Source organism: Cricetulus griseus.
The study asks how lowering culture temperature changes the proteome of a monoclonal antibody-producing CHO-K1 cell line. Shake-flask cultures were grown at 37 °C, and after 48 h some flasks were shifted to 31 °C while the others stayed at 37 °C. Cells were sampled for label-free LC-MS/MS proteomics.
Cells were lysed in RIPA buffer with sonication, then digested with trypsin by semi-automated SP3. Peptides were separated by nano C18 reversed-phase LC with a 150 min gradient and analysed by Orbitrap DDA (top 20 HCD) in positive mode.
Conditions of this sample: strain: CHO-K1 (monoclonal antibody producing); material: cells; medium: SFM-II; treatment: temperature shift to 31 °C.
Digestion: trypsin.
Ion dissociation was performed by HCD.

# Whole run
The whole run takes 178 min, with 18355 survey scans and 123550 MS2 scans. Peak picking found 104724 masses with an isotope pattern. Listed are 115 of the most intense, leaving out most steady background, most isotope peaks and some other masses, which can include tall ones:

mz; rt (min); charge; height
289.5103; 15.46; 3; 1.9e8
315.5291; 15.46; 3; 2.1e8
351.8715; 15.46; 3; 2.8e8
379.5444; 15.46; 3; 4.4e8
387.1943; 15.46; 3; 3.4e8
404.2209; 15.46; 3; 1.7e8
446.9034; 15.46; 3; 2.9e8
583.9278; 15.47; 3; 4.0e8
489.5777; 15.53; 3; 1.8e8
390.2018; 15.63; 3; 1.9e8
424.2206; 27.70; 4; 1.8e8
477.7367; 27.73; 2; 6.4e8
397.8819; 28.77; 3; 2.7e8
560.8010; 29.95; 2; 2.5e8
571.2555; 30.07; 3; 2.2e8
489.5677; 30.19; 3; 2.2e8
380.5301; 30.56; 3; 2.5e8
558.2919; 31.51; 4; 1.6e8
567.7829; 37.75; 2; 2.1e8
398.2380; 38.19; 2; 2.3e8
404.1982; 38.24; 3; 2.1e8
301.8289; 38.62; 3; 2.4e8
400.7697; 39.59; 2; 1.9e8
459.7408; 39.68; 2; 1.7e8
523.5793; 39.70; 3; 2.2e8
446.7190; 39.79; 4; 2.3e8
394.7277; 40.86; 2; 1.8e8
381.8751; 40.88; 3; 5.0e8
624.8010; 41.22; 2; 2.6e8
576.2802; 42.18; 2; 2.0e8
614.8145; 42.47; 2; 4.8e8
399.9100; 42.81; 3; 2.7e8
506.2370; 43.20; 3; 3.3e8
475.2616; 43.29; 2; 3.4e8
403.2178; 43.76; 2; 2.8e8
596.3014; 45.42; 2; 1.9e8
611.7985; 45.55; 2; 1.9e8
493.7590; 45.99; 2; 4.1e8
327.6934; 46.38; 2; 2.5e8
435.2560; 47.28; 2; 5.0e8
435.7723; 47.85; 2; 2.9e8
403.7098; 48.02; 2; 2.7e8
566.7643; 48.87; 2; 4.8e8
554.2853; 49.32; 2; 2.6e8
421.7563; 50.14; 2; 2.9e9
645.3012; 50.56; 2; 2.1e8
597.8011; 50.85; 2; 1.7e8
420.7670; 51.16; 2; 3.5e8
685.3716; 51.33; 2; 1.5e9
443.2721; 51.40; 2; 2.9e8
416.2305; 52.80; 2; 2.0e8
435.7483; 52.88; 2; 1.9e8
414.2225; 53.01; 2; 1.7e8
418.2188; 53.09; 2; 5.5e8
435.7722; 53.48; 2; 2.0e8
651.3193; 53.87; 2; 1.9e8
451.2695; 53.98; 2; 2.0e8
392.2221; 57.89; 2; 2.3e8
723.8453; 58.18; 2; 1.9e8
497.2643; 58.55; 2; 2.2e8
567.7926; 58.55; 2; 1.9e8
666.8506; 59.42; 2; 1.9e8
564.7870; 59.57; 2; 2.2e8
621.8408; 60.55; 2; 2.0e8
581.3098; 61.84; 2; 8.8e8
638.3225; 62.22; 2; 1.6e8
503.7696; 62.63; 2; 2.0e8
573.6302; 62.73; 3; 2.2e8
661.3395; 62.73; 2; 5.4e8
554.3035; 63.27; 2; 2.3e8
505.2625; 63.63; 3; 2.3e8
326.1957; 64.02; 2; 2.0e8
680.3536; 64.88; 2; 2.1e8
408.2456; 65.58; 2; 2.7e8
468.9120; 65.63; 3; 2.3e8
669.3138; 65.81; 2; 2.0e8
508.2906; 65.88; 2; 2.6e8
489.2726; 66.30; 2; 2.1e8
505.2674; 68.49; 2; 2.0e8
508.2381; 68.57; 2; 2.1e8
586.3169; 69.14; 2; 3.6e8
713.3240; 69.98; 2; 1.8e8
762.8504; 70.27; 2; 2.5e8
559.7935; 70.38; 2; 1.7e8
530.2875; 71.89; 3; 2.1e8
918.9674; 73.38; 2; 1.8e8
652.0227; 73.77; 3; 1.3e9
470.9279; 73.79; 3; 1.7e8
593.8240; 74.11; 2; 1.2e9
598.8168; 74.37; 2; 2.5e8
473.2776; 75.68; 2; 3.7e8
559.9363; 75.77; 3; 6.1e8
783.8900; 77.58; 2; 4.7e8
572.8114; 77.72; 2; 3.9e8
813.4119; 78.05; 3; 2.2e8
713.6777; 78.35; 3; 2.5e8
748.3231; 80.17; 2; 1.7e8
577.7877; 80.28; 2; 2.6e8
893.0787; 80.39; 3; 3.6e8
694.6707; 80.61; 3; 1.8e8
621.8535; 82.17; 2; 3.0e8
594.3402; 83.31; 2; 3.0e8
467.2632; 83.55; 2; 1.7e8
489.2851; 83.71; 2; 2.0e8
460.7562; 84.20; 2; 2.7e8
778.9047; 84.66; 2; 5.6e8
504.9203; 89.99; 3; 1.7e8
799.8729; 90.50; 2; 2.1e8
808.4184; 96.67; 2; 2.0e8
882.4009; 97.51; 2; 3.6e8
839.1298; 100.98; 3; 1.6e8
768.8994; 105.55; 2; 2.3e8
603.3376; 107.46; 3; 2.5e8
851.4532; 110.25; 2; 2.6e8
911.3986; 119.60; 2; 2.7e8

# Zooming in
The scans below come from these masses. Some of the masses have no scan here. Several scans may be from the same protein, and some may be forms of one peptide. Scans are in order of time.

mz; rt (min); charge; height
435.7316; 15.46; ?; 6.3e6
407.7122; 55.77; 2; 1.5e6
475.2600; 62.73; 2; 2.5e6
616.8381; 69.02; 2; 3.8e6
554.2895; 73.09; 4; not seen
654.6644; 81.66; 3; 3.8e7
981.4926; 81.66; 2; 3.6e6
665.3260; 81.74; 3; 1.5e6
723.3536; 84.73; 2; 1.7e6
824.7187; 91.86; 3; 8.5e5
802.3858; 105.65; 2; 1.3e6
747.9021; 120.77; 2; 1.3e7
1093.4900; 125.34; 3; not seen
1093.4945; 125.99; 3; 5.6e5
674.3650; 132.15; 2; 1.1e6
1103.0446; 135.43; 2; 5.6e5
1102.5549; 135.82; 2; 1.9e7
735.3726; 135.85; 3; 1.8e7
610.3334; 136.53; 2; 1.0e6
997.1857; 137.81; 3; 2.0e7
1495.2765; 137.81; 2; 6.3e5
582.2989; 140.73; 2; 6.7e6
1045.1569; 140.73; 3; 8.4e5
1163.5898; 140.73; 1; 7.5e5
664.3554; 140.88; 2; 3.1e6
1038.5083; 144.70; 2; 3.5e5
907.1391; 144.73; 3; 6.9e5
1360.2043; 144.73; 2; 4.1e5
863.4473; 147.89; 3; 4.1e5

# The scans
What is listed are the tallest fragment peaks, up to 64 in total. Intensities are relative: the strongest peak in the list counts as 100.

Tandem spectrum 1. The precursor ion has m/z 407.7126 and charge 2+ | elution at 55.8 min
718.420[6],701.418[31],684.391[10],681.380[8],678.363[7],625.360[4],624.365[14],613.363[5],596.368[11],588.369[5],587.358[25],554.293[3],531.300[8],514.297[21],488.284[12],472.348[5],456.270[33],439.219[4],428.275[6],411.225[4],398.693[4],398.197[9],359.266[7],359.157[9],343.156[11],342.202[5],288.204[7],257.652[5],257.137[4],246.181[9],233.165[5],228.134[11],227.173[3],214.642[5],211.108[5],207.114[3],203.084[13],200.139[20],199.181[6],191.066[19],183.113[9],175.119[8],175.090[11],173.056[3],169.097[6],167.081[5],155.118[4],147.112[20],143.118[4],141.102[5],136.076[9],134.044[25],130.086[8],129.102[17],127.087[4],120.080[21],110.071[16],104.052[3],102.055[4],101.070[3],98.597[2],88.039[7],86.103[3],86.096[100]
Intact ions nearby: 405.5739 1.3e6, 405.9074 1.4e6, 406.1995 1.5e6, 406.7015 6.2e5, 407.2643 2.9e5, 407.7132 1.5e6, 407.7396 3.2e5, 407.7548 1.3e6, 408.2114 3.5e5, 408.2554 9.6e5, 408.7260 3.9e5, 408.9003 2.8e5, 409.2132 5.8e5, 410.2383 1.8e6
Annotated peaks:
y1 134.044
y2 191.066
y4 359.157
b3 456.270
b5 624.365
b6 681.380
y2-H2O 173.056
a3 428.275
a5 596.368
imm. L/I 86.096
imm. D 88.039
Suggested sequence: RWLPAGD (uncertain, 45%)
From: Elongation factor 2 (EEF2, P09445), if the peptide is right

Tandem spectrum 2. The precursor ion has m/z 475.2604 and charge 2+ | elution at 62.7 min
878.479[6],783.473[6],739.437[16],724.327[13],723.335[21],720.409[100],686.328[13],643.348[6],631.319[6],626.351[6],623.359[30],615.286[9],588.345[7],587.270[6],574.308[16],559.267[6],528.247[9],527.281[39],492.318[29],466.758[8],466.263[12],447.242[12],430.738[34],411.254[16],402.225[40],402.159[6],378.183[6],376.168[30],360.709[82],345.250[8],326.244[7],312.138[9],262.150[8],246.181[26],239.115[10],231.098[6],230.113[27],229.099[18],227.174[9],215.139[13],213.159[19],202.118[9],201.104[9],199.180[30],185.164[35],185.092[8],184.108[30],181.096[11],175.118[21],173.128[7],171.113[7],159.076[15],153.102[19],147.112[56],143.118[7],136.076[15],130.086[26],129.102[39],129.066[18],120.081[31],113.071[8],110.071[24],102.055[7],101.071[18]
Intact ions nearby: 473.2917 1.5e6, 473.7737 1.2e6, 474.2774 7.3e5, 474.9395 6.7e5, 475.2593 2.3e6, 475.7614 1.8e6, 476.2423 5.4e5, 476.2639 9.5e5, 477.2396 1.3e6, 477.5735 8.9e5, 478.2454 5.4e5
Annotated peaks:
y1 147.112
y2 246.181
y3 345.250
y4 492.318
y5 623.359
y6 720.409
y6++ 360.709
y8 878.479
b2 129.066
b3 230.113
y1-H2O 129.102
y1-NH3 130.086
y7-H2O++ 402.225
y8-H2O++ 430.738
b6-H2O 587.270
b7-H2O 686.328
a2 101.071
a3 202.118
internal GT 159.076
internal PM-CO 201.104
internal PM 229.099
internal PMF 376.168
internal MFV 378.183
internal PMFVV 574.308
imm. F 120.081
Suggested sequence: AGTPMFVVK (secure, 99%)
From: Elongation factor 2 (EEF2, P09445)

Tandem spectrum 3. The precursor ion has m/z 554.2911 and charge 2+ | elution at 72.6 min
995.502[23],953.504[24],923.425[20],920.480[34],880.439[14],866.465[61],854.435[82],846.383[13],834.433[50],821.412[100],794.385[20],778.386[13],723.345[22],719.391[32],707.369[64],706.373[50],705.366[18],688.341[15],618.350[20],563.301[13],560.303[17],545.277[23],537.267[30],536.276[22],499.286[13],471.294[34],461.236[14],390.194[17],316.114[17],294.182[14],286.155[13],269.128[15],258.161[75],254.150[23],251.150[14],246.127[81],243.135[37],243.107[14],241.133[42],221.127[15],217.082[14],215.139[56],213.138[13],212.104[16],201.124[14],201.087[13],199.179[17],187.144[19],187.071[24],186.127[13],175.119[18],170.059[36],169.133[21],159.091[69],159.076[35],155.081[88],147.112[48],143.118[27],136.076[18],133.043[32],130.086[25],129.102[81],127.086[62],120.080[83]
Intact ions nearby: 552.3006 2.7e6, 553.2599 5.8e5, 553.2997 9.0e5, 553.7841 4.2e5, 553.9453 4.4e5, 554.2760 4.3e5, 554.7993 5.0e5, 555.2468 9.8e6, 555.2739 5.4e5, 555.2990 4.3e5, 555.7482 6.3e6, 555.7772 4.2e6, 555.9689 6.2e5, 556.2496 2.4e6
Annotated peaks:
y1 147.112
y4 461.236
y5 560.303
y6 707.369
y7 854.435
y8 953.504
b2 155.081
b3 254.150
y1-H2O 129.102
y1-NH3 130.086
a2 127.086
imm. F 120.080
Suggested sequence: GPVFFVNAEK (secure, 99%)
From: 1-alkyl-2-acetylglycerophosphocholine esterase (H671_2g6450, A0A061IHN3)

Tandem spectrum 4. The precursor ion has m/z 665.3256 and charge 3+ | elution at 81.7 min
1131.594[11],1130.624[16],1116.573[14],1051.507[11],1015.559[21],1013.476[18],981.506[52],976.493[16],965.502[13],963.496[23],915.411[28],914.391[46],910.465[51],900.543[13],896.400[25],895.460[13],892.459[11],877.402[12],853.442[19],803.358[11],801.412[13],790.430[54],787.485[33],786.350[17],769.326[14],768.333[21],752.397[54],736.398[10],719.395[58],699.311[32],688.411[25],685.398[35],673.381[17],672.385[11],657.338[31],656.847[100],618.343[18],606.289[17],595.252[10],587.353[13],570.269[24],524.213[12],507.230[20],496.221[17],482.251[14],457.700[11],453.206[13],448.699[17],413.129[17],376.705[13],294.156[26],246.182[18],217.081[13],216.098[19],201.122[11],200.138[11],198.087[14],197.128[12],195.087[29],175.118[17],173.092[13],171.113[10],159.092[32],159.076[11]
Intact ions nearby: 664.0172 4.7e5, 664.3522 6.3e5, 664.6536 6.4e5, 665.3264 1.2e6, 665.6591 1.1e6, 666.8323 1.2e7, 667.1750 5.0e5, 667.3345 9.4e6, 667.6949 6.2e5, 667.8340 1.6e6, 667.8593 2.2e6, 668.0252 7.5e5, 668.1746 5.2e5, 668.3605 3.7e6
Annotated peaks:
y2 246.182
y6 752.397
y6++ 376.705
y7 853.442
y8 910.465
y9 981.506
b2 195.087
b3 294.156
b5 570.269
b6 699.311
b7 786.350
b8 914.391
b8++ 457.700
b9 1013.476
b9++ 507.230
y8-H2O 892.459
y9-H2O 963.496
y9-H2O++ 482.251
b7-H2O 768.333
b8-H2O 896.400
b8-H2O++ 448.699
Suggested sequence: GHVFEESQVAGTP[Oxidation]M[Oxidation]FVVK (favoured, 70%)
From: Elongation factor 2 (EEF2, P09445), if the peptide is right

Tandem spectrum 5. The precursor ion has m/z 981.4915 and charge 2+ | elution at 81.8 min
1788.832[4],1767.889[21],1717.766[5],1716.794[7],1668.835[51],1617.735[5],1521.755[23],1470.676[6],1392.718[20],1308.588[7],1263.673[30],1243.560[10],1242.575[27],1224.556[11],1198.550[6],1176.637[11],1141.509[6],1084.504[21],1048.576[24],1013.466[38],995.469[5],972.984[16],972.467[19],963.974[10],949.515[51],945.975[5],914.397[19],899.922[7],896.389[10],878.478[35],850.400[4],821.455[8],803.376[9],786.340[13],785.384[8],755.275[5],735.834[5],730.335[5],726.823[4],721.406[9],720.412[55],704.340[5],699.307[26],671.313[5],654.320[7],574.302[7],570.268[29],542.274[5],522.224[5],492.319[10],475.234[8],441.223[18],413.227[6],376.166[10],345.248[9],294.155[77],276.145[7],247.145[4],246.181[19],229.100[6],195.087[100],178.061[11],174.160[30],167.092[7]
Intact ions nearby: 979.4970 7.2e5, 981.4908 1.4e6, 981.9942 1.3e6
Against scan 2, this peptide measures about 1012.46 Da heavier. Shared peaks include scan 2's y2, y3, y4, y6 and y8. Shifted by that mass: that scan's b3 to 1242.575 (b12 here).
Annotated peaks:
y2 246.181
y3 345.248
y4 492.319
y6 720.412
y7 821.455
y8 878.478
y9 949.515
y10 1048.576
y11 1176.637
y12 1263.673
y13 1392.718
y14 1521.755
y15 1668.835
y16 1767.889
b2 195.087
b3 294.155
b4 441.223
b5 570.268
b6 699.307
b7 786.340
b8 914.397
b9 1013.466
b10 1084.504
b12 1242.575
b14 1470.676
b14++ 735.834
b15 1617.735
b16 1716.794
b3-H2O 276.145
b8-H2O 896.389
b12-H2O 1224.556
b14-H2O++ 726.823
b16-NH3++ 850.400
b17-NH3++ 899.922
a2 167.092
a4 413.227
a5 542.274
a6 671.313
precursor-NH3++ 972.984
internal PM 229.100
internal VF 247.145
internal PMF 376.166
internal PMFV 475.234
internal PMFVV 574.302
Suggested sequence: GHVFEESQVAGTPMFVVK (secure, 99%)
From: Elongation factor 2 (EEF2, P09445)

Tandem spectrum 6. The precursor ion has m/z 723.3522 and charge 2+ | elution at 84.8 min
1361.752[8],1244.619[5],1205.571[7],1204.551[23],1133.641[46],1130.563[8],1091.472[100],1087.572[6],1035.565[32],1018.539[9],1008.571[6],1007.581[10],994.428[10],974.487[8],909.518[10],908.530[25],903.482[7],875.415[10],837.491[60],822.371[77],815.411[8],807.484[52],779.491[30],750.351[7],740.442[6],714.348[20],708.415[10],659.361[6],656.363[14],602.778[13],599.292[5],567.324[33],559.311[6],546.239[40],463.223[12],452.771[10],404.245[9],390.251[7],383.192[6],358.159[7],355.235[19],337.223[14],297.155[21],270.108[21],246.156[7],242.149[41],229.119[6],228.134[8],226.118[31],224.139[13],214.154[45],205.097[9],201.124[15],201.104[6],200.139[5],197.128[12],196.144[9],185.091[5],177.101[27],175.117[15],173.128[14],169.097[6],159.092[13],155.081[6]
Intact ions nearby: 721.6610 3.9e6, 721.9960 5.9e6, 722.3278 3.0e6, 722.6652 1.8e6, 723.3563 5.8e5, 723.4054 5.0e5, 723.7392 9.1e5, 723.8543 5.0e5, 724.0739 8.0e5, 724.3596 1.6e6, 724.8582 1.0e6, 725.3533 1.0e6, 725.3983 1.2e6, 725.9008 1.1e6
Annotated peaks:
y1 175.117
y4 463.223
y7 822.371
y9 994.428
y10 1091.472
y10++ 546.239
y11 1204.551
y11++ 602.778
b2 242.149
b3 355.235
b2-H2O 224.139
b3-H2O 337.223
a2 214.154
precursor-H2O++ 714.348
internal PGD 270.108
internal LPGD 383.192
Suggested sequence: QILPGDPFDNSSR (secure, 99%)
From: Elongation factor 2 (EEF2, P09445)

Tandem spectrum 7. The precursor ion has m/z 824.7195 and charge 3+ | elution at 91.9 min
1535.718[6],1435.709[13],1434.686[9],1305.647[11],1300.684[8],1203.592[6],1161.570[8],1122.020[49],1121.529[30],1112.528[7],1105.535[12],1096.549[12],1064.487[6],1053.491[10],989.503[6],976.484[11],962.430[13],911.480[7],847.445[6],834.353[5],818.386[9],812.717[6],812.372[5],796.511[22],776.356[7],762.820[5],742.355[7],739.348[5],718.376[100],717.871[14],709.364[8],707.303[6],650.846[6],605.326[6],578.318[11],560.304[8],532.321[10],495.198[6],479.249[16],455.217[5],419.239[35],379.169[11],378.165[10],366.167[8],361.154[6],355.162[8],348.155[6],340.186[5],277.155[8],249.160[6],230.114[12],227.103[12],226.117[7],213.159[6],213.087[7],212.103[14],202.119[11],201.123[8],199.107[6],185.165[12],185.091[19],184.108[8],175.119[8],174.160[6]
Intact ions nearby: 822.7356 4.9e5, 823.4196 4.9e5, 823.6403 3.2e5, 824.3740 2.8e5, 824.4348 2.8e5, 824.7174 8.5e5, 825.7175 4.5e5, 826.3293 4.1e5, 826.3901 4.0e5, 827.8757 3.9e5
Annotated peaks:
y1 175.119
y3 419.239
y4 532.321
y6 847.445
y7 976.484
y8 1105.535
y10 1305.647
y11 1434.686
y12 1535.718
y18++ 1121.529
b2 230.114
b4 455.217
y17-NH3++ 1064.487
y18-H2O++ 1112.528
b2-H2O 212.103
b2-NH3 213.087
a2 202.119
precursor-H2O+++ 818.386
internal PQE 355.162
Suggested sequence: QTPQESQHTESLEEEWIPFR at M+1 (secure, 98%)
From: 1-alkyl-2-acetylglycerophosphocholine esterase (H671_2g6450, A0A061IHN3)

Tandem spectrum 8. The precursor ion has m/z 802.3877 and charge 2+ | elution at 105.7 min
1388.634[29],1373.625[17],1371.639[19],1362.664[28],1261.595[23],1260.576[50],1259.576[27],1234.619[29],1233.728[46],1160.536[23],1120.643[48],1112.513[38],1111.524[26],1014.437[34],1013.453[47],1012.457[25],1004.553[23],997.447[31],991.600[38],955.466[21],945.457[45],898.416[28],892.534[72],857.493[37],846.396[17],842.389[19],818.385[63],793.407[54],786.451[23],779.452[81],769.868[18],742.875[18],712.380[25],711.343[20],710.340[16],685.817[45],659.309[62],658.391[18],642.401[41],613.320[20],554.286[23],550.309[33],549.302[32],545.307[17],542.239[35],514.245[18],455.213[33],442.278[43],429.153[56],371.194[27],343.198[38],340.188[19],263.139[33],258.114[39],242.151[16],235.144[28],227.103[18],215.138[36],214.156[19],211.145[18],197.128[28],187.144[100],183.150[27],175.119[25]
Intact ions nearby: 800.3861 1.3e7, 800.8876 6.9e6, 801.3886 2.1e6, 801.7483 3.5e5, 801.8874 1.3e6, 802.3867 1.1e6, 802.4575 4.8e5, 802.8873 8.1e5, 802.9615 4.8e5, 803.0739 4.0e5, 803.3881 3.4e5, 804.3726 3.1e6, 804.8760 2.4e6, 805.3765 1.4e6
Annotated peaks:
y6 659.309
b2 263.139
b7 846.396
b8 945.457
b11 1259.576
b12 1373.625
a2 235.144
Suggested sequence: YVEPIEDVPC[Carbamidomethyl]GNIV (favoured, 65%)
From: Elongation factor 2 (EEF2, P09445), if the peptide is right

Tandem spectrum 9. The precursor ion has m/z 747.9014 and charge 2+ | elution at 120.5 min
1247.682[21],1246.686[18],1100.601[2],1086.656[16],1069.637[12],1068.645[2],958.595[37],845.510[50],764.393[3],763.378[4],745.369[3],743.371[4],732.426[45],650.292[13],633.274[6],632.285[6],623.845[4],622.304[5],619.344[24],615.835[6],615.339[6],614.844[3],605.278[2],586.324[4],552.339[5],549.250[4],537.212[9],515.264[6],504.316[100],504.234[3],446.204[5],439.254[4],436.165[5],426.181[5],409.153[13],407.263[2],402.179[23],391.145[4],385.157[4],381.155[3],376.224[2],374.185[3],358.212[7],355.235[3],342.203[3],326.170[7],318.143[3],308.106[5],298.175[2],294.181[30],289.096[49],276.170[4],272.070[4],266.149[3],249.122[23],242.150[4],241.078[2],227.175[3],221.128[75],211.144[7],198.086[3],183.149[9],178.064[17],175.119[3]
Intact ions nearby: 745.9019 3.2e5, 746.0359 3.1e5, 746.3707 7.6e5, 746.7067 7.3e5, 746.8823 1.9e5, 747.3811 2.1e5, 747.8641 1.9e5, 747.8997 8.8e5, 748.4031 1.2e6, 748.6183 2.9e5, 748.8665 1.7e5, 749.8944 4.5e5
Annotated peaks:
y2 294.181
y3 407.263
y4 504.316
y5 619.344
y6 732.426
y7 845.510
y8 958.595
y9 1086.656
y10 1246.686
y10++ 623.845
b2 249.122
b3 409.153
b4 537.212
b5 650.292
b6 763.378
y2-H2O 276.170
y9-H2O 1068.645
y10-H2O++ 614.844
b3-H2O 391.145
b5-H2O 632.285
b5-NH3 633.274
b6-H2O 745.369
a2 221.128
a3 381.155
a5 622.304
internal PI-CO 183.149
internal PI 211.144
internal LI 227.175
internal QL 242.150
internal C[Carbamidomethyl]Q 289.096
internal FC[Carbamidomethyl] 308.106
internal LDP 326.170
internal ILD 342.203
internal QLI 355.235
internal PIF 358.212
internal C[Carbamidomethyl]QL 402.179
internal FC[Carbamidomethyl]Q 436.165
internal ILDP 439.254
internal C[Carbamidomethyl]QLI 515.264
internal FC[Carbamidomethyl]QL 549.250
y10 iso1 1247.682
Suggested sequence: TFC[Carbamidomethyl]QLILDPIFK (secure, 99%)
From: Elongation factor 2 (EEF2, P09445)

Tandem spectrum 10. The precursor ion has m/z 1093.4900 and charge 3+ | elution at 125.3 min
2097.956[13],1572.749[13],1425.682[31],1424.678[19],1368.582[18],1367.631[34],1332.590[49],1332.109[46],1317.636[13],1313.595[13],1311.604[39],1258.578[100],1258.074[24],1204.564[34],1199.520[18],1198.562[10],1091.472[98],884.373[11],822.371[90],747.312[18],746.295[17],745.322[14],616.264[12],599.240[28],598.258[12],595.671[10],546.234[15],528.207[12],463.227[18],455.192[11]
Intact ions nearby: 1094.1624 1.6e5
Annotated peaks:
y4 463.227
y7 822.371
y10 1091.472
y10++ 546.234
y11 1204.564
y12 1317.636
y21++ 1258.578
y22++ 1332.109
y23++ 1367.631
b7 616.264
b6-NH3 528.207
b7-H2O 598.258
b7-NH3 599.240
b8-H2O 745.322
internal PQC[Carbamidomethyl]VFD 747.312
Suggested sequence: SNTGGQAFPQC[Carbamidomethyl]VFDHWQ[Deamidated]ILPGDPFDNSSR (uncertain, 45%); alternatively SNTGGQAFPQ[Deamidated]C[Carbamidomethyl]VFDHWQILPGDPFDNSSR (outside chance, 35%)
Localization is not certain.
From: Elongation factor 2 (EEF2, P09445)

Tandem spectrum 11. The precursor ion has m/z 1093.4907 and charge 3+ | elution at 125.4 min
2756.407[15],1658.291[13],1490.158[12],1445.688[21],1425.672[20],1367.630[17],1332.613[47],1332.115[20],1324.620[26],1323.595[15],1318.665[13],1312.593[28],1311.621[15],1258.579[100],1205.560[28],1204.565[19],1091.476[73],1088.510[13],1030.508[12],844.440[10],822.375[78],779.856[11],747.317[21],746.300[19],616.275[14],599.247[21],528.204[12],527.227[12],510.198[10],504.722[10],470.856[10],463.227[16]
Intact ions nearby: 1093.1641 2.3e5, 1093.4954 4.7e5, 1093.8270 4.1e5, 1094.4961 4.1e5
Relative to scan 6, the neutral mass is about 1832.76 Da heavier. Shared peaks include that scan's y4, y7, y10 and y11.
Annotated peaks:
y4 463.227
y7 822.375
y10 1091.476
y11 1204.565
y13 1445.688
y21++ 1258.579
y22++ 1332.115
y23++ 1367.630
b7 616.275
y22-NH3++ 1323.595
b6-H2O 527.227
b6-NH3 528.204
b7-NH3 599.247
b8-NH3 746.300
y11 iso1 1205.560
y22++ iso1 1332.613
Suggested sequence: SNTGGQAFPQ[Deamidated]C[Carbamidomethyl]VFDHWQILPGDPFDNSSR (favoured, 65%); alternatively SNTGGQAFPQC[Carbamidomethyl]VFDHWQ[Deamidated]ILPGDPFDNSSR (outside chance, 15%)
Localization is not certain.
From: Elongation factor 2 (EEF2, P09445), if the peptide is right

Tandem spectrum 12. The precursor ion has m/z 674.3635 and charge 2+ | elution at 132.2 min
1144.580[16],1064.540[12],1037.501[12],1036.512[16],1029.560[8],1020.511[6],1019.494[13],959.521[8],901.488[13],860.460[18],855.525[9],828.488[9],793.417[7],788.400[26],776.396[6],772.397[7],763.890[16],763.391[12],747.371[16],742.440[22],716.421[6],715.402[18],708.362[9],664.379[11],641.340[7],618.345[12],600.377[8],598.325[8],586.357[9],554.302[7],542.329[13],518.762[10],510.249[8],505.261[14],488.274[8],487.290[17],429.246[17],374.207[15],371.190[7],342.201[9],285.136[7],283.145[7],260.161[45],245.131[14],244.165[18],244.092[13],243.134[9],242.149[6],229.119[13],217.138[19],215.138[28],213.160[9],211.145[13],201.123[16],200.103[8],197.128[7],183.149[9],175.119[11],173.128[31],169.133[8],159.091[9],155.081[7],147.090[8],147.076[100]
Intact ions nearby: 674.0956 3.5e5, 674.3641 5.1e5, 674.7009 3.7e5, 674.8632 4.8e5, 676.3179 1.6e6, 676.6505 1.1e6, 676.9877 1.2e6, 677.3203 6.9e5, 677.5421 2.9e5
Annotated peaks:
y1 147.076
y2 260.161
y4 488.274
b2 245.131
b6 747.371
b7 860.460
b8 959.521
y2-H2O 242.149
y2-NH3 243.134
y3-H2O 371.190
a2 217.138
internal LVE 342.201
internal PIY 374.207
internal PIYL 487.290
internal YLVE 505.261
internal PIYLV 586.357
internal PIYLVE 715.402
Suggested sequence: LMEPIYLVEIQ (secure, 99%)
From: Elongation factor 2 (EEF2, P09445)

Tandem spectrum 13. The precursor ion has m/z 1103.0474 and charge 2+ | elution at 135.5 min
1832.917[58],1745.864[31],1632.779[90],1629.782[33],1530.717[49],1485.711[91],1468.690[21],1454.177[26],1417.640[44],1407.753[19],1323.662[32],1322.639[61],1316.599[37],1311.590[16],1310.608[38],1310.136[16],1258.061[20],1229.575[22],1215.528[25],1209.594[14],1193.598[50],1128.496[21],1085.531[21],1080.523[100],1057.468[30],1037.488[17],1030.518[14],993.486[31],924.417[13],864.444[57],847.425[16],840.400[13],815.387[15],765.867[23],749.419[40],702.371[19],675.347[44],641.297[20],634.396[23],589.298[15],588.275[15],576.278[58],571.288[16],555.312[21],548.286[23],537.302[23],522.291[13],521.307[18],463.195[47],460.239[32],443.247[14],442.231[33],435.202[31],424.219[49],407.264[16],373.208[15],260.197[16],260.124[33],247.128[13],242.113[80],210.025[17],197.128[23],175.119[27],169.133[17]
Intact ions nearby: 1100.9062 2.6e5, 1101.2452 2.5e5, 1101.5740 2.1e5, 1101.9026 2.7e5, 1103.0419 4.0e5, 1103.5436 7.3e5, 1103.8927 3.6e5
Annotated peaks:
y2 260.197
y3 407.264
y4 521.307
y5 634.396
y6 749.419
y7 864.444
y8 993.486
y9 1080.523
y10 1193.598
y11 1322.639
y12 1485.711
y13 1632.779
y14 1745.864
y15 1832.917
b3 260.124
b4 373.208
b5 460.239
y7-NH3 847.425
y12-NH3 1468.690
b3-H2O 242.113
b5-H2O 442.231
b6-H2O 555.312
b12-H2O 1323.662
Suggested sequence: STAISLFYELSEN[Deamidated]DLNFIK (secure, 98%)
From: Elongation factor 2 (EEF2, P09445)

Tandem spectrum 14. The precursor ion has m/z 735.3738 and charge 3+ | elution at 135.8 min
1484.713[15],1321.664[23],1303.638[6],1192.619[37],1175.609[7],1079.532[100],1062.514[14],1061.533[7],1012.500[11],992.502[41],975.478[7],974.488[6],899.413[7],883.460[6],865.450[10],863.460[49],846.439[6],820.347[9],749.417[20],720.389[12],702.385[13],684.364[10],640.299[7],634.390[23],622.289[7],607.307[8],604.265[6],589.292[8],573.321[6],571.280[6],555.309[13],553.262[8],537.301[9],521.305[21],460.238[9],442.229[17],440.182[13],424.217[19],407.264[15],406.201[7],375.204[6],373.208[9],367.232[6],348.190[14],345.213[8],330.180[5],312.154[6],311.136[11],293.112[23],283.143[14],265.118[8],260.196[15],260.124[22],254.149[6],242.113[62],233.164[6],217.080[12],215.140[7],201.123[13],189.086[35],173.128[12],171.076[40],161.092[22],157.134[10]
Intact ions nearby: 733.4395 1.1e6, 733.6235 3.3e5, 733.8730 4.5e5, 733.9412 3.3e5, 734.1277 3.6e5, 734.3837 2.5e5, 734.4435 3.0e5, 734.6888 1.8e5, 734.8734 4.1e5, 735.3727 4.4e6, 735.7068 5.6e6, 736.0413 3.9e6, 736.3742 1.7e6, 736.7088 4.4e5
Against scan 13, this peptide measures about 0.98 Da lighter. The peaks in common include scan 13's b3, b4, b5, y2, y3, y4, y5 and y6. Moved by the same mass: scan 13's y7 to 863.460, y8 to 992.502, y9 to 1079.532, y10 to 1192.619, y11 to 1321.664.
Annotated peaks:
y2 260.196
y3 407.264
y4 521.305
y5 634.390
y6 749.417
y7 863.460
y8 992.502
y9 1079.532
y10 1192.619
y11 1321.664
y12 1484.713
b2 189.086
b3 260.124
b4 373.208
b5 460.238
b6 573.321
b7 720.389
b8 883.460
b9 1012.500
y7-NH3 846.439
y8-H2O 974.488
y8-NH3 975.478
y9-NH3 1062.514
y11-H2O 1303.638
b2-H2O 171.076
b3-H2O 242.113
b5-H2O 442.229
b6-H2O 555.309
b7-H2O 702.385
b8-H2O 865.450
a2 161.092
a4 345.213
internal IS-CO 173.128
internal IS 201.123
internal SE 217.080
internal YE-CO 265.118
internal FY-CO 283.143
internal YE 293.112
internal FY 311.136
internal SLF-H2O 330.180
internal SLF 348.190
internal LNF 375.204
internal FYE 440.182
internal LFYE 553.262
Suggested sequence: STAISLFYELSENDLNFIK (secure, 99%)
From: Elongation factor 2 (EEF2, P09445)

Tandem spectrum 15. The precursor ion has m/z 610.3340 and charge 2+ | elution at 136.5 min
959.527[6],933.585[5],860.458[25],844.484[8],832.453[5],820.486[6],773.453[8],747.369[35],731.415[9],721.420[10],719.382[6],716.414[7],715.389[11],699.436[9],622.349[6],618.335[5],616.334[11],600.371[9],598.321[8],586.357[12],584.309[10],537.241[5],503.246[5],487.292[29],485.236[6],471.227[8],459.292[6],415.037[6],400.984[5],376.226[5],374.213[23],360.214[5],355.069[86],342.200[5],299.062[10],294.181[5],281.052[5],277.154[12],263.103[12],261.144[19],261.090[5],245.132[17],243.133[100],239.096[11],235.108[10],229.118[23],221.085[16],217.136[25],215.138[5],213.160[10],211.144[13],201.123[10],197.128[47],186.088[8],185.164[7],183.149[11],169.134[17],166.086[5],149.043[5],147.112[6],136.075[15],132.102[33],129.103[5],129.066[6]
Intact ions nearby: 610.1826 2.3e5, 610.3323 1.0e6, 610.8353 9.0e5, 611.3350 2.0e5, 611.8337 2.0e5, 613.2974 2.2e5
Relative to scan 12, this peptide measures about 128.06 Da lighter. The peaks in common include that scan's b2, b6, b7 and b8. Moved by the same mass: that scan's y2 to 132.102 (y1 here), y4 to 360.214 (y3 here).
Annotated peaks:
y1 132.102
y2 261.144
y3 360.214
b2 245.132
b4 471.227
b5 584.309
b6 747.369
b7 860.458
b8 959.527
y2-H2O 243.133
y3-H2O 342.200
a2 217.136
a6 719.382
internal YLV 376.226
internal PIYL 487.292
internal EPIY 503.246
internal PIYLV 586.357
imm. Y 136.075
Suggested sequence: LMEPIYLVEI (secure, 99%)
From: Elongation factor 2 (EEF2, P09445)

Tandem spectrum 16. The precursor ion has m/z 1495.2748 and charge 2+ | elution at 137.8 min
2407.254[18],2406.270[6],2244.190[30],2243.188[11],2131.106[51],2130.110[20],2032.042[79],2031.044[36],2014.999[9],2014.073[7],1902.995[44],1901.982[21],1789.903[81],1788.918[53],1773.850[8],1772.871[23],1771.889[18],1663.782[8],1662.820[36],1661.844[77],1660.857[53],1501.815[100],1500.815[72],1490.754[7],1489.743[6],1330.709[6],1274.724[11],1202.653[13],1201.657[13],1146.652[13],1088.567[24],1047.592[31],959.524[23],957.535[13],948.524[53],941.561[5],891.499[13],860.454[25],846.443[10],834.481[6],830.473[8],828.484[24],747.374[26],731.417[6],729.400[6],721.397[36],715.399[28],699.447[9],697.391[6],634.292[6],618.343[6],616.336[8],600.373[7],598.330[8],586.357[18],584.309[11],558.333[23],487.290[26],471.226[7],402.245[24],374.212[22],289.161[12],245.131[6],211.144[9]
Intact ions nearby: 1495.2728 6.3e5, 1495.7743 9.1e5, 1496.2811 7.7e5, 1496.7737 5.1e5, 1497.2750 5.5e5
Compared with scan 12, this peptide measures about 1641.82 Da heavier. Shared peaks include scan 12's b2, b6, b7 and b8. Shifted by that mass: scan 12's y1 to 1788.918 (y16 here), y2 to 1901.982 (y17 here), y4 to 2130.110 (y19 here).
Annotated peaks:
y2 289.161
y3 402.245
y5 558.333
y6 721.397
y7 834.481
y8 891.499
y9 948.524
y10 1047.592
y11 1146.652
y12 1274.724
y14 1500.815
y15 1660.857
y16 1788.918
y17 1901.982
y18 2031.044
y19 2130.110
y20 2243.188
y21 2406.270
b2 245.131
b4 471.226
b5 584.309
b6 747.374
b7 860.454
b8 959.524
b9 1088.567
b10 1201.657
b12 1489.743
y16-NH3 1771.889
internal PI 211.144
internal PIYL 487.290
internal PIYLV 586.357
internal PIYLVE 715.399
b10 iso1 1202.653
b12 iso1 1490.754
y14 iso1 1501.815
y17 iso1 1902.995
y18 iso1 2032.042
Suggested sequence: LMEPIYLVEIQC[Carbamidomethyl]PEQVVGGIYGVLNR (secure, 99%)
From: Elongation factor 2 (EEF2, P09445)

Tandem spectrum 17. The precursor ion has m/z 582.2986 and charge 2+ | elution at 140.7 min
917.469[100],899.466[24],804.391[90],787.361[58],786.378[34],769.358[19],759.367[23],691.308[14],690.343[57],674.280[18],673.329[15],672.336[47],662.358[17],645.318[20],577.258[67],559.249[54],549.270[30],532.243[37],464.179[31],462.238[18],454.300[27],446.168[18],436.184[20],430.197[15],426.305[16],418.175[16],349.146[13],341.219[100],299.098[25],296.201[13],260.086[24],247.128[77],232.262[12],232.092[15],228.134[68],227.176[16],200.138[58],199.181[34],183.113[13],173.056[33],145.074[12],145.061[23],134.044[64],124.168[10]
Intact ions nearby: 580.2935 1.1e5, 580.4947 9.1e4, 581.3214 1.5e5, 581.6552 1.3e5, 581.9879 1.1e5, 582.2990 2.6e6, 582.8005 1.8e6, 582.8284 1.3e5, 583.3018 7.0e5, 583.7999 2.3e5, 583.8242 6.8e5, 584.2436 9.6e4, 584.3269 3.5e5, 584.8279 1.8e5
Annotated peaks:
y1 134.044
y2 247.128
b2 173.056
b3 260.086
b5 464.179
b6 577.258
b7 690.343
b8 804.391
b9 917.469
b4-H2O 299.098
b5-H2O 446.168
b6-H2O 559.249
b7-H2O 672.336
b8-H2O 786.378
b8-NH3 787.361
b9-H2O 899.466
a2 145.061
a3 232.092
a5 436.184
internal LI-CO 199.181
internal IN-CO 200.138
internal LI 227.176
internal IN 228.134
internal LIN 341.219
internal GSGF 349.146
internal LINL 454.300
Suggested sequence: DGSGFLINLID (secure, 99%)
From: Elongation factor 2 (EEF2, P09445)

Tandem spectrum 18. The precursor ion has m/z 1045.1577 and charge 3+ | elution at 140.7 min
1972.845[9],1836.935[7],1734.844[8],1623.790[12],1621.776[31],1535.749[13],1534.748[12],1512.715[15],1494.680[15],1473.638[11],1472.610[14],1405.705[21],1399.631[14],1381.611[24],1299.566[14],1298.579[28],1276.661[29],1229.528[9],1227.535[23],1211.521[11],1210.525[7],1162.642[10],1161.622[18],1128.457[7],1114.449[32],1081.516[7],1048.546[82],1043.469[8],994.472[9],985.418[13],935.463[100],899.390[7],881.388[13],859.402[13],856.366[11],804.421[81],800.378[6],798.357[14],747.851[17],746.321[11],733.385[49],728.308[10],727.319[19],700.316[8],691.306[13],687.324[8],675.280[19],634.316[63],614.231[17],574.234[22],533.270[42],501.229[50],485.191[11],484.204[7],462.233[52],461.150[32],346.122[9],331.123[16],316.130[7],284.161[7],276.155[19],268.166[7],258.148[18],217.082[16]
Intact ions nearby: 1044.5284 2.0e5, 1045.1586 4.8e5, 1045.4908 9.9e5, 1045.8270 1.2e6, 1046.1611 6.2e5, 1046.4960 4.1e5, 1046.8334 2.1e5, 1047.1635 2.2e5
Annotated peaks:
y2 276.155
y3 462.233
y4 533.270
y5 634.316
y6 733.385
y7 804.421
y8 935.463
y9 1048.546
y10 1161.622
y11 1276.661
y12 1405.705
y13 1534.748
y14 1621.776
y15 1734.844
b3 258.148
b5 501.229
b7 727.319
b8 856.366
b9 985.418
b10 1114.449
b11 1227.535
b12 1298.579
b13 1399.631
b14 1512.715
b18 1972.845
b5-NH3 484.204
b11-NH3 1210.525
b13-H2O 1381.611
b14-H2O 1494.680
internal SE 217.082
internal WE 316.130
internal SNE 331.123
internal SEE 346.122
internal SEED 461.150
internal PEEEE 614.231
y13 iso1 1535.749
Suggested sequence: AVSNEPEEEELATLSEEDILMAVTAWEK (secure, 99%)
From: Methionine--tRNA ligase, cytoplasmic (Mars1, G3HW44)

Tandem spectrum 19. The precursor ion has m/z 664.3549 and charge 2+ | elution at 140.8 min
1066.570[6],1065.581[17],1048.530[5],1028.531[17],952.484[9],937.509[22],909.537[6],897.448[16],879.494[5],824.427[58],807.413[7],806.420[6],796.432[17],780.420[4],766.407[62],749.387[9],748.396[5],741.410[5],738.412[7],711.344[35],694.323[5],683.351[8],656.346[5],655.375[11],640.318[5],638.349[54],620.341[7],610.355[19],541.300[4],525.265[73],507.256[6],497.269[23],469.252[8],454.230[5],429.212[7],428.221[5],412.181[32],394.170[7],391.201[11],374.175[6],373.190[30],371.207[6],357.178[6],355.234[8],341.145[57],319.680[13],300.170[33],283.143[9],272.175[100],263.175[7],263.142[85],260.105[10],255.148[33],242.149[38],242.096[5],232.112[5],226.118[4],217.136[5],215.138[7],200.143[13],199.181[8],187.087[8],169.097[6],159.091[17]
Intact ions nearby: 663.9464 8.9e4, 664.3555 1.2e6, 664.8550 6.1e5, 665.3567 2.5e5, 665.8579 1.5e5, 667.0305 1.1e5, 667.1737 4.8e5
Annotated peaks:
y2 263.142
y3 391.201
y10 1028.531
b2 300.170
b6 640.318
b7 711.344
b8 824.427
b9 937.509
b10 1065.581
y3-H2O 373.190
y3-NH3 374.175
b8-H2O 806.420
b10-NH3 1048.530
a2 272.175
a7 683.351
a8 796.432
internal PAG 226.118
internal PAGD 341.145
internal LLQ 355.234
internal GDAL 357.178
internal PAGDA 412.181
internal PAGDAL 525.265
imm. W 159.091
Suggested sequence: WLPAGDALLQMI (secure, 99%)
From: Elongation factor 2 (EEF2, P09445)

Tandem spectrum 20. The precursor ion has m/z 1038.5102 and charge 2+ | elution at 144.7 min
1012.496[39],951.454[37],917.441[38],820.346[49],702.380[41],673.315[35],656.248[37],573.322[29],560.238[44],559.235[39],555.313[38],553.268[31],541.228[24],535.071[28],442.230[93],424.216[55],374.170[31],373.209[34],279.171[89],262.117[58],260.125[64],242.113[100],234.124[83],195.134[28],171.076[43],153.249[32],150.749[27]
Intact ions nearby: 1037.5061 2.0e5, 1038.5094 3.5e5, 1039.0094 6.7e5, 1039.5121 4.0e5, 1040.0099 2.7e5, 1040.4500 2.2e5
Against scan 14, this peptide measures about 128.09 Da lighter. The peaks in common include scan 14's b3, b4, b6 and b9. Shifted by that mass: that scan's y3 to 279.171 (y2 here), y9 to 951.454 (y8 here).
Annotated peaks:
y2 279.171
y8 951.454
b3 260.125
b4 373.209
b6 573.322
b9 1012.496
b2-H2O 171.076
b3-H2O 242.113
b5-H2O 442.230
b6-H2O 555.313
b7-H2O 702.380
internal NF-CO 234.124
internal NF 262.117
internal LFYE 553.268
Suggested sequence: STAISLFYELSENDLNFI (probable, 90%)
From: Elongation factor 2 (EEF2, P09445)

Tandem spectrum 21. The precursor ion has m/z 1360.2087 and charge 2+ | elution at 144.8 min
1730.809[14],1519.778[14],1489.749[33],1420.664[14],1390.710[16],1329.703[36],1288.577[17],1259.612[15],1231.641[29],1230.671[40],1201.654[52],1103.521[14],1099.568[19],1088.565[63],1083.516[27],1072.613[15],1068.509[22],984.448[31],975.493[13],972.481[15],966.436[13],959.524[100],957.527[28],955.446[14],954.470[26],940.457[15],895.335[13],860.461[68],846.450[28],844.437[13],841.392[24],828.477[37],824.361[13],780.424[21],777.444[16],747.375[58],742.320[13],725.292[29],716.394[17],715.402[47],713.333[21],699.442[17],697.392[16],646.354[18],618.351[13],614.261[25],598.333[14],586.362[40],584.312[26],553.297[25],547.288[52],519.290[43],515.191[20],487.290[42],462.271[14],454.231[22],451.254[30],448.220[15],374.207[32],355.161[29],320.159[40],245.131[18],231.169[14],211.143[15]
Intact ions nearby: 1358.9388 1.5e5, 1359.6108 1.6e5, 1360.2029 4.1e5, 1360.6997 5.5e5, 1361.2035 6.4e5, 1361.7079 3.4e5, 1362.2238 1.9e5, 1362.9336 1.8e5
Relative to scan 16, this peptide measures about 270.13 Da lighter. The peaks in common include that scan's b2, b5, b6, b7, b8, b9, b10 and b12. Shifted by that mass: that scan's y6 to 451.254 (y4 here), y10 to 777.444 (y8 here), y14 to 1230.671 (y12 here), y15 to 1390.710 (y13 here).
Annotated peaks:
y2 231.169
y4 451.254
y8 777.444
y12 1230.671
y13 1390.710
b2 245.131
b5 584.312
b6 747.375
b7 860.461
b8 959.524
b9 1088.565
b10 1201.654
b11 1329.703
b12 1489.749
internal YGV 320.159
internal PEQ 355.161
internal PIY 374.207
internal PEQV 454.231
internal PIYL 487.290
internal QC[Carbamidomethyl]PE 515.191
internal PEQVV 553.297
internal PIYLV 586.362
internal PIYLVE 715.402
Suggested sequence: LMEPIYLVEIQC[Carbamidomethyl]PEQVVGGIYGVL (secure, 99%)
From: Elongation factor 2 (EEF2, P09445)

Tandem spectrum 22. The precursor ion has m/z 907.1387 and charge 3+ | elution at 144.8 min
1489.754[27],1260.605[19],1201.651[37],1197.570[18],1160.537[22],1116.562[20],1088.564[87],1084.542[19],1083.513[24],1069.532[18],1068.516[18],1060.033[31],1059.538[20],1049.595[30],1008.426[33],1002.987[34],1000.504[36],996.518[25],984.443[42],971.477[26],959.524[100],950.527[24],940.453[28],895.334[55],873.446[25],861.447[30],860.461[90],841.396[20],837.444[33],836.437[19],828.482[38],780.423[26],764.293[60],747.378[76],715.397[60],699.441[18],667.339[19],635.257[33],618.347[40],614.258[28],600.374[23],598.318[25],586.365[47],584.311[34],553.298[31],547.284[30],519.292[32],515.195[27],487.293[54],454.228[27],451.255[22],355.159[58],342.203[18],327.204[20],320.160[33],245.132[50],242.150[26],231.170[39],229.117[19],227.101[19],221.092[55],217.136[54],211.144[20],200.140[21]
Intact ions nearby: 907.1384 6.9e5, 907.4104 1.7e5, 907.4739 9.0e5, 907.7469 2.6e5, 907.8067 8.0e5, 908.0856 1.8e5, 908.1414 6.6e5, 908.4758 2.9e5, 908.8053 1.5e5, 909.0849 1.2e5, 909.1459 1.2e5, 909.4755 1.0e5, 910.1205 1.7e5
The same neutral mass as scan 21, in a different charge state and at about the same time. Shared peaks include that scan's b6, b7, b8, b9, b10, b12, y2 and y4.
Annotated peaks:
y2 231.170
y4 451.255
b2 245.132
b5 584.311
b6 747.378
b7 860.461
b8 959.524
b9 1088.564
b10 1201.651
b12 1489.754
a2 217.136
internal YGV 320.160
internal QVV 327.204
internal LVE 342.203
internal PEQ 355.159
internal PEQV 454.228
internal PIYL 487.293
internal QC[Carbamidomethyl]PE 515.195
internal PEQVV 553.298
Suggested sequence: LMEPIYLVEIQC[Carbamidomethyl]PEQVVGGIYGVL (probable, 90%)
From: Elongation factor 2 (EEF2, P09445)

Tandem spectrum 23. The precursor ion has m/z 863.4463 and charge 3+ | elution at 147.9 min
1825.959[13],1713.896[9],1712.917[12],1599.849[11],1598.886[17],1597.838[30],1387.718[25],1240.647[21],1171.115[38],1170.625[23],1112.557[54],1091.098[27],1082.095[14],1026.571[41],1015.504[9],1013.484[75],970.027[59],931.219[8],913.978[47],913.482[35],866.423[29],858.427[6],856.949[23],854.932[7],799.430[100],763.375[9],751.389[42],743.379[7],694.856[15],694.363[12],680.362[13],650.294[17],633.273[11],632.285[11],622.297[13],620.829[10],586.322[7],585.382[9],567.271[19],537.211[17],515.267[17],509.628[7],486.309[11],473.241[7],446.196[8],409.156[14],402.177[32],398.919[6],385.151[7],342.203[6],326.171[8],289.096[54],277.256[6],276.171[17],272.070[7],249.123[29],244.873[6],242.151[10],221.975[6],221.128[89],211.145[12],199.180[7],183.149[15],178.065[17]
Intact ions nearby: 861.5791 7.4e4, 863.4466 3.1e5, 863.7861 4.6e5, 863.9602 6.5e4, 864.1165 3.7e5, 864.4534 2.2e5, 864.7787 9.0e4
Relative to scan 9, the neutral mass is about 1093.53 Da heavier. Shared peaks include that scan's b2, b3, b4, b5 and b6. Moved by the same mass, divided by the ion's charge: that scan's y2 to 1387.718 (y11 here), y4 to 1597.838 (y13 here), y6 to 1825.959 (y15 here), y10++ to 1170.625 (y19++ here).
Annotated peaks:
y4 567.271
y5 680.362
y6 751.389
y7 866.423
y8 1013.484
y9 1112.557
y10 1240.647
y10++ 620.829
y11 1387.718
y11++ 694.363
y13 1597.838
y13++ 799.430
y14++ 856.949
y15 1825.959
y15++ 913.482
y16++ 970.027
y17++ 1026.571
y19++ 1170.625
b2 249.123
b3 409.156
b4 537.211
b5 650.294
b6 763.375
y18-NH3++ 1082.095
b5-H2O 632.285
b5-NH3 633.273
a2 221.128
a5 622.297
internal PI-CO 183.149
internal PI 211.145
internal QL 242.151
internal FK 276.171
internal C[Carbamidomethyl]Q 289.096
internal LDP 326.171
internal ILD 342.203
internal DPIF 473.241
internal PIFK 486.309
internal C[Carbamidomethyl]QLI 515.267
y15++ iso1 913.978
Suggested sequence: TFC[Carbamidomethyl]QLILDPIFKVFDAIMNFR (secure, 99%)
From: a variant or close relative of Elongation factor 2 (EEF2, P09445)

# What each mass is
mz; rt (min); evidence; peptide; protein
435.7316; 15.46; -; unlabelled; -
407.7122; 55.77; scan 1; RWLPAGD (only a guess); EEF2, if the peptide is right
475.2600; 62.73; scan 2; AGTPMFVVK; EEF2
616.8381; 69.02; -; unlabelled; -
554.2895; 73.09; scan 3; GPVFFVNAEK; 1-alkyl-2-acetylglycerophosphocholine esterase (A0A061IHN3)
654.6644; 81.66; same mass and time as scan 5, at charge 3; GHVFEESQVAGTPMFVVK; EEF2
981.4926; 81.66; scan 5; GHVFEESQVAGTPMFVVK; EEF2
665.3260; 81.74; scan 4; GHVFEESQVAGTP[Oxidation]M[Oxidation]FVVK (uncertain); EEF2, if the peptide is right
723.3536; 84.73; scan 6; QILPGDPFDNSSR; EEF2
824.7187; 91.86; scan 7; QTPQESQHTESLEEEWIPFR at M+1; 1-alkyl-2-acetylglycerophosphocholine esterase (A0A061IHN3)
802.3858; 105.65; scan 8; YVEPIEDVPC[Carbamidomethyl]GNIV (uncertain); EEF2, if the peptide is right
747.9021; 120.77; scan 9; TFC[Carbamidomethyl]QLILDPIFK; EEF2
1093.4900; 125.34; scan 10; SNTGGQAFPQC[Carbamidomethyl]VFDHWQ[Deamidated]ILPGDPFDNSSR (site uncertain); EEF2
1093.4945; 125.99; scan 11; SNTGGQAFPQ[Deamidated]C[Carbamidomethyl]VFDHWQILPGDPFDNSSR (uncertain); EEF2, if the peptide is right
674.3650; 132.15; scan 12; LMEPIYLVEIQ; EEF2
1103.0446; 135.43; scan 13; STAISLFYELSEN[Deamidated]DLNFIK; EEF2
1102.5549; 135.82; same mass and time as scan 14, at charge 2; STAISLFYELSENDLNFIK; EEF2
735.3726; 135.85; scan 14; STAISLFYELSENDLNFIK; EEF2
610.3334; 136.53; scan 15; LMEPIYLVEI; EEF2
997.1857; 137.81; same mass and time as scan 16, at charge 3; LMEPIYLVEIQC[Carbamidomethyl]PEQVVGGIYGVLNR; EEF2
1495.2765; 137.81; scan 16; LMEPIYLVEIQC[Carbamidomethyl]PEQVVGGIYGVLNR; EEF2
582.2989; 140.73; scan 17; DGSGFLINLID; EEF2
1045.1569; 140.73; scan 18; AVSNEPEEEELATLSEEDILMAVTAWEK; Mars1
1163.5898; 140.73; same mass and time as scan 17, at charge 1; DGSGFLINLID; EEF2
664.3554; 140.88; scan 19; WLPAGDALLQMI; EEF2
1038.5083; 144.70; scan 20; STAISLFYELSENDLNFI; EEF2
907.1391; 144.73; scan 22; LMEPIYLVEIQC[Carbamidomethyl]PEQVVGGIYGVL; EEF2
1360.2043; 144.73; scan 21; LMEPIYLVEIQC[Carbamidomethyl]PEQVVGGIYGVL; EEF2
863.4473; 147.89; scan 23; TFC[Carbamidomethyl]QLILDPIFKVFDAIMNFR; a variant or close relative of EEF2

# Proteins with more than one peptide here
- Scans 2, 5, 6, 9, 10, 12, 13, 14, 15, 16, 17, 19, 20, 21, 22 and 23: 14 peptides of Elongation factor 2 (EEF2, P09445) or of its close relatives. Scans 1, 4, 8 and 11 may belong here too.
- Scans 3 and 7: 2 peptides of 1-alkyl-2-acetylglycerophosphocholine esterase (H671_2g6450, A0A061IHN3). These scans cover residues 173-192 and 298-307 of its 617 residues.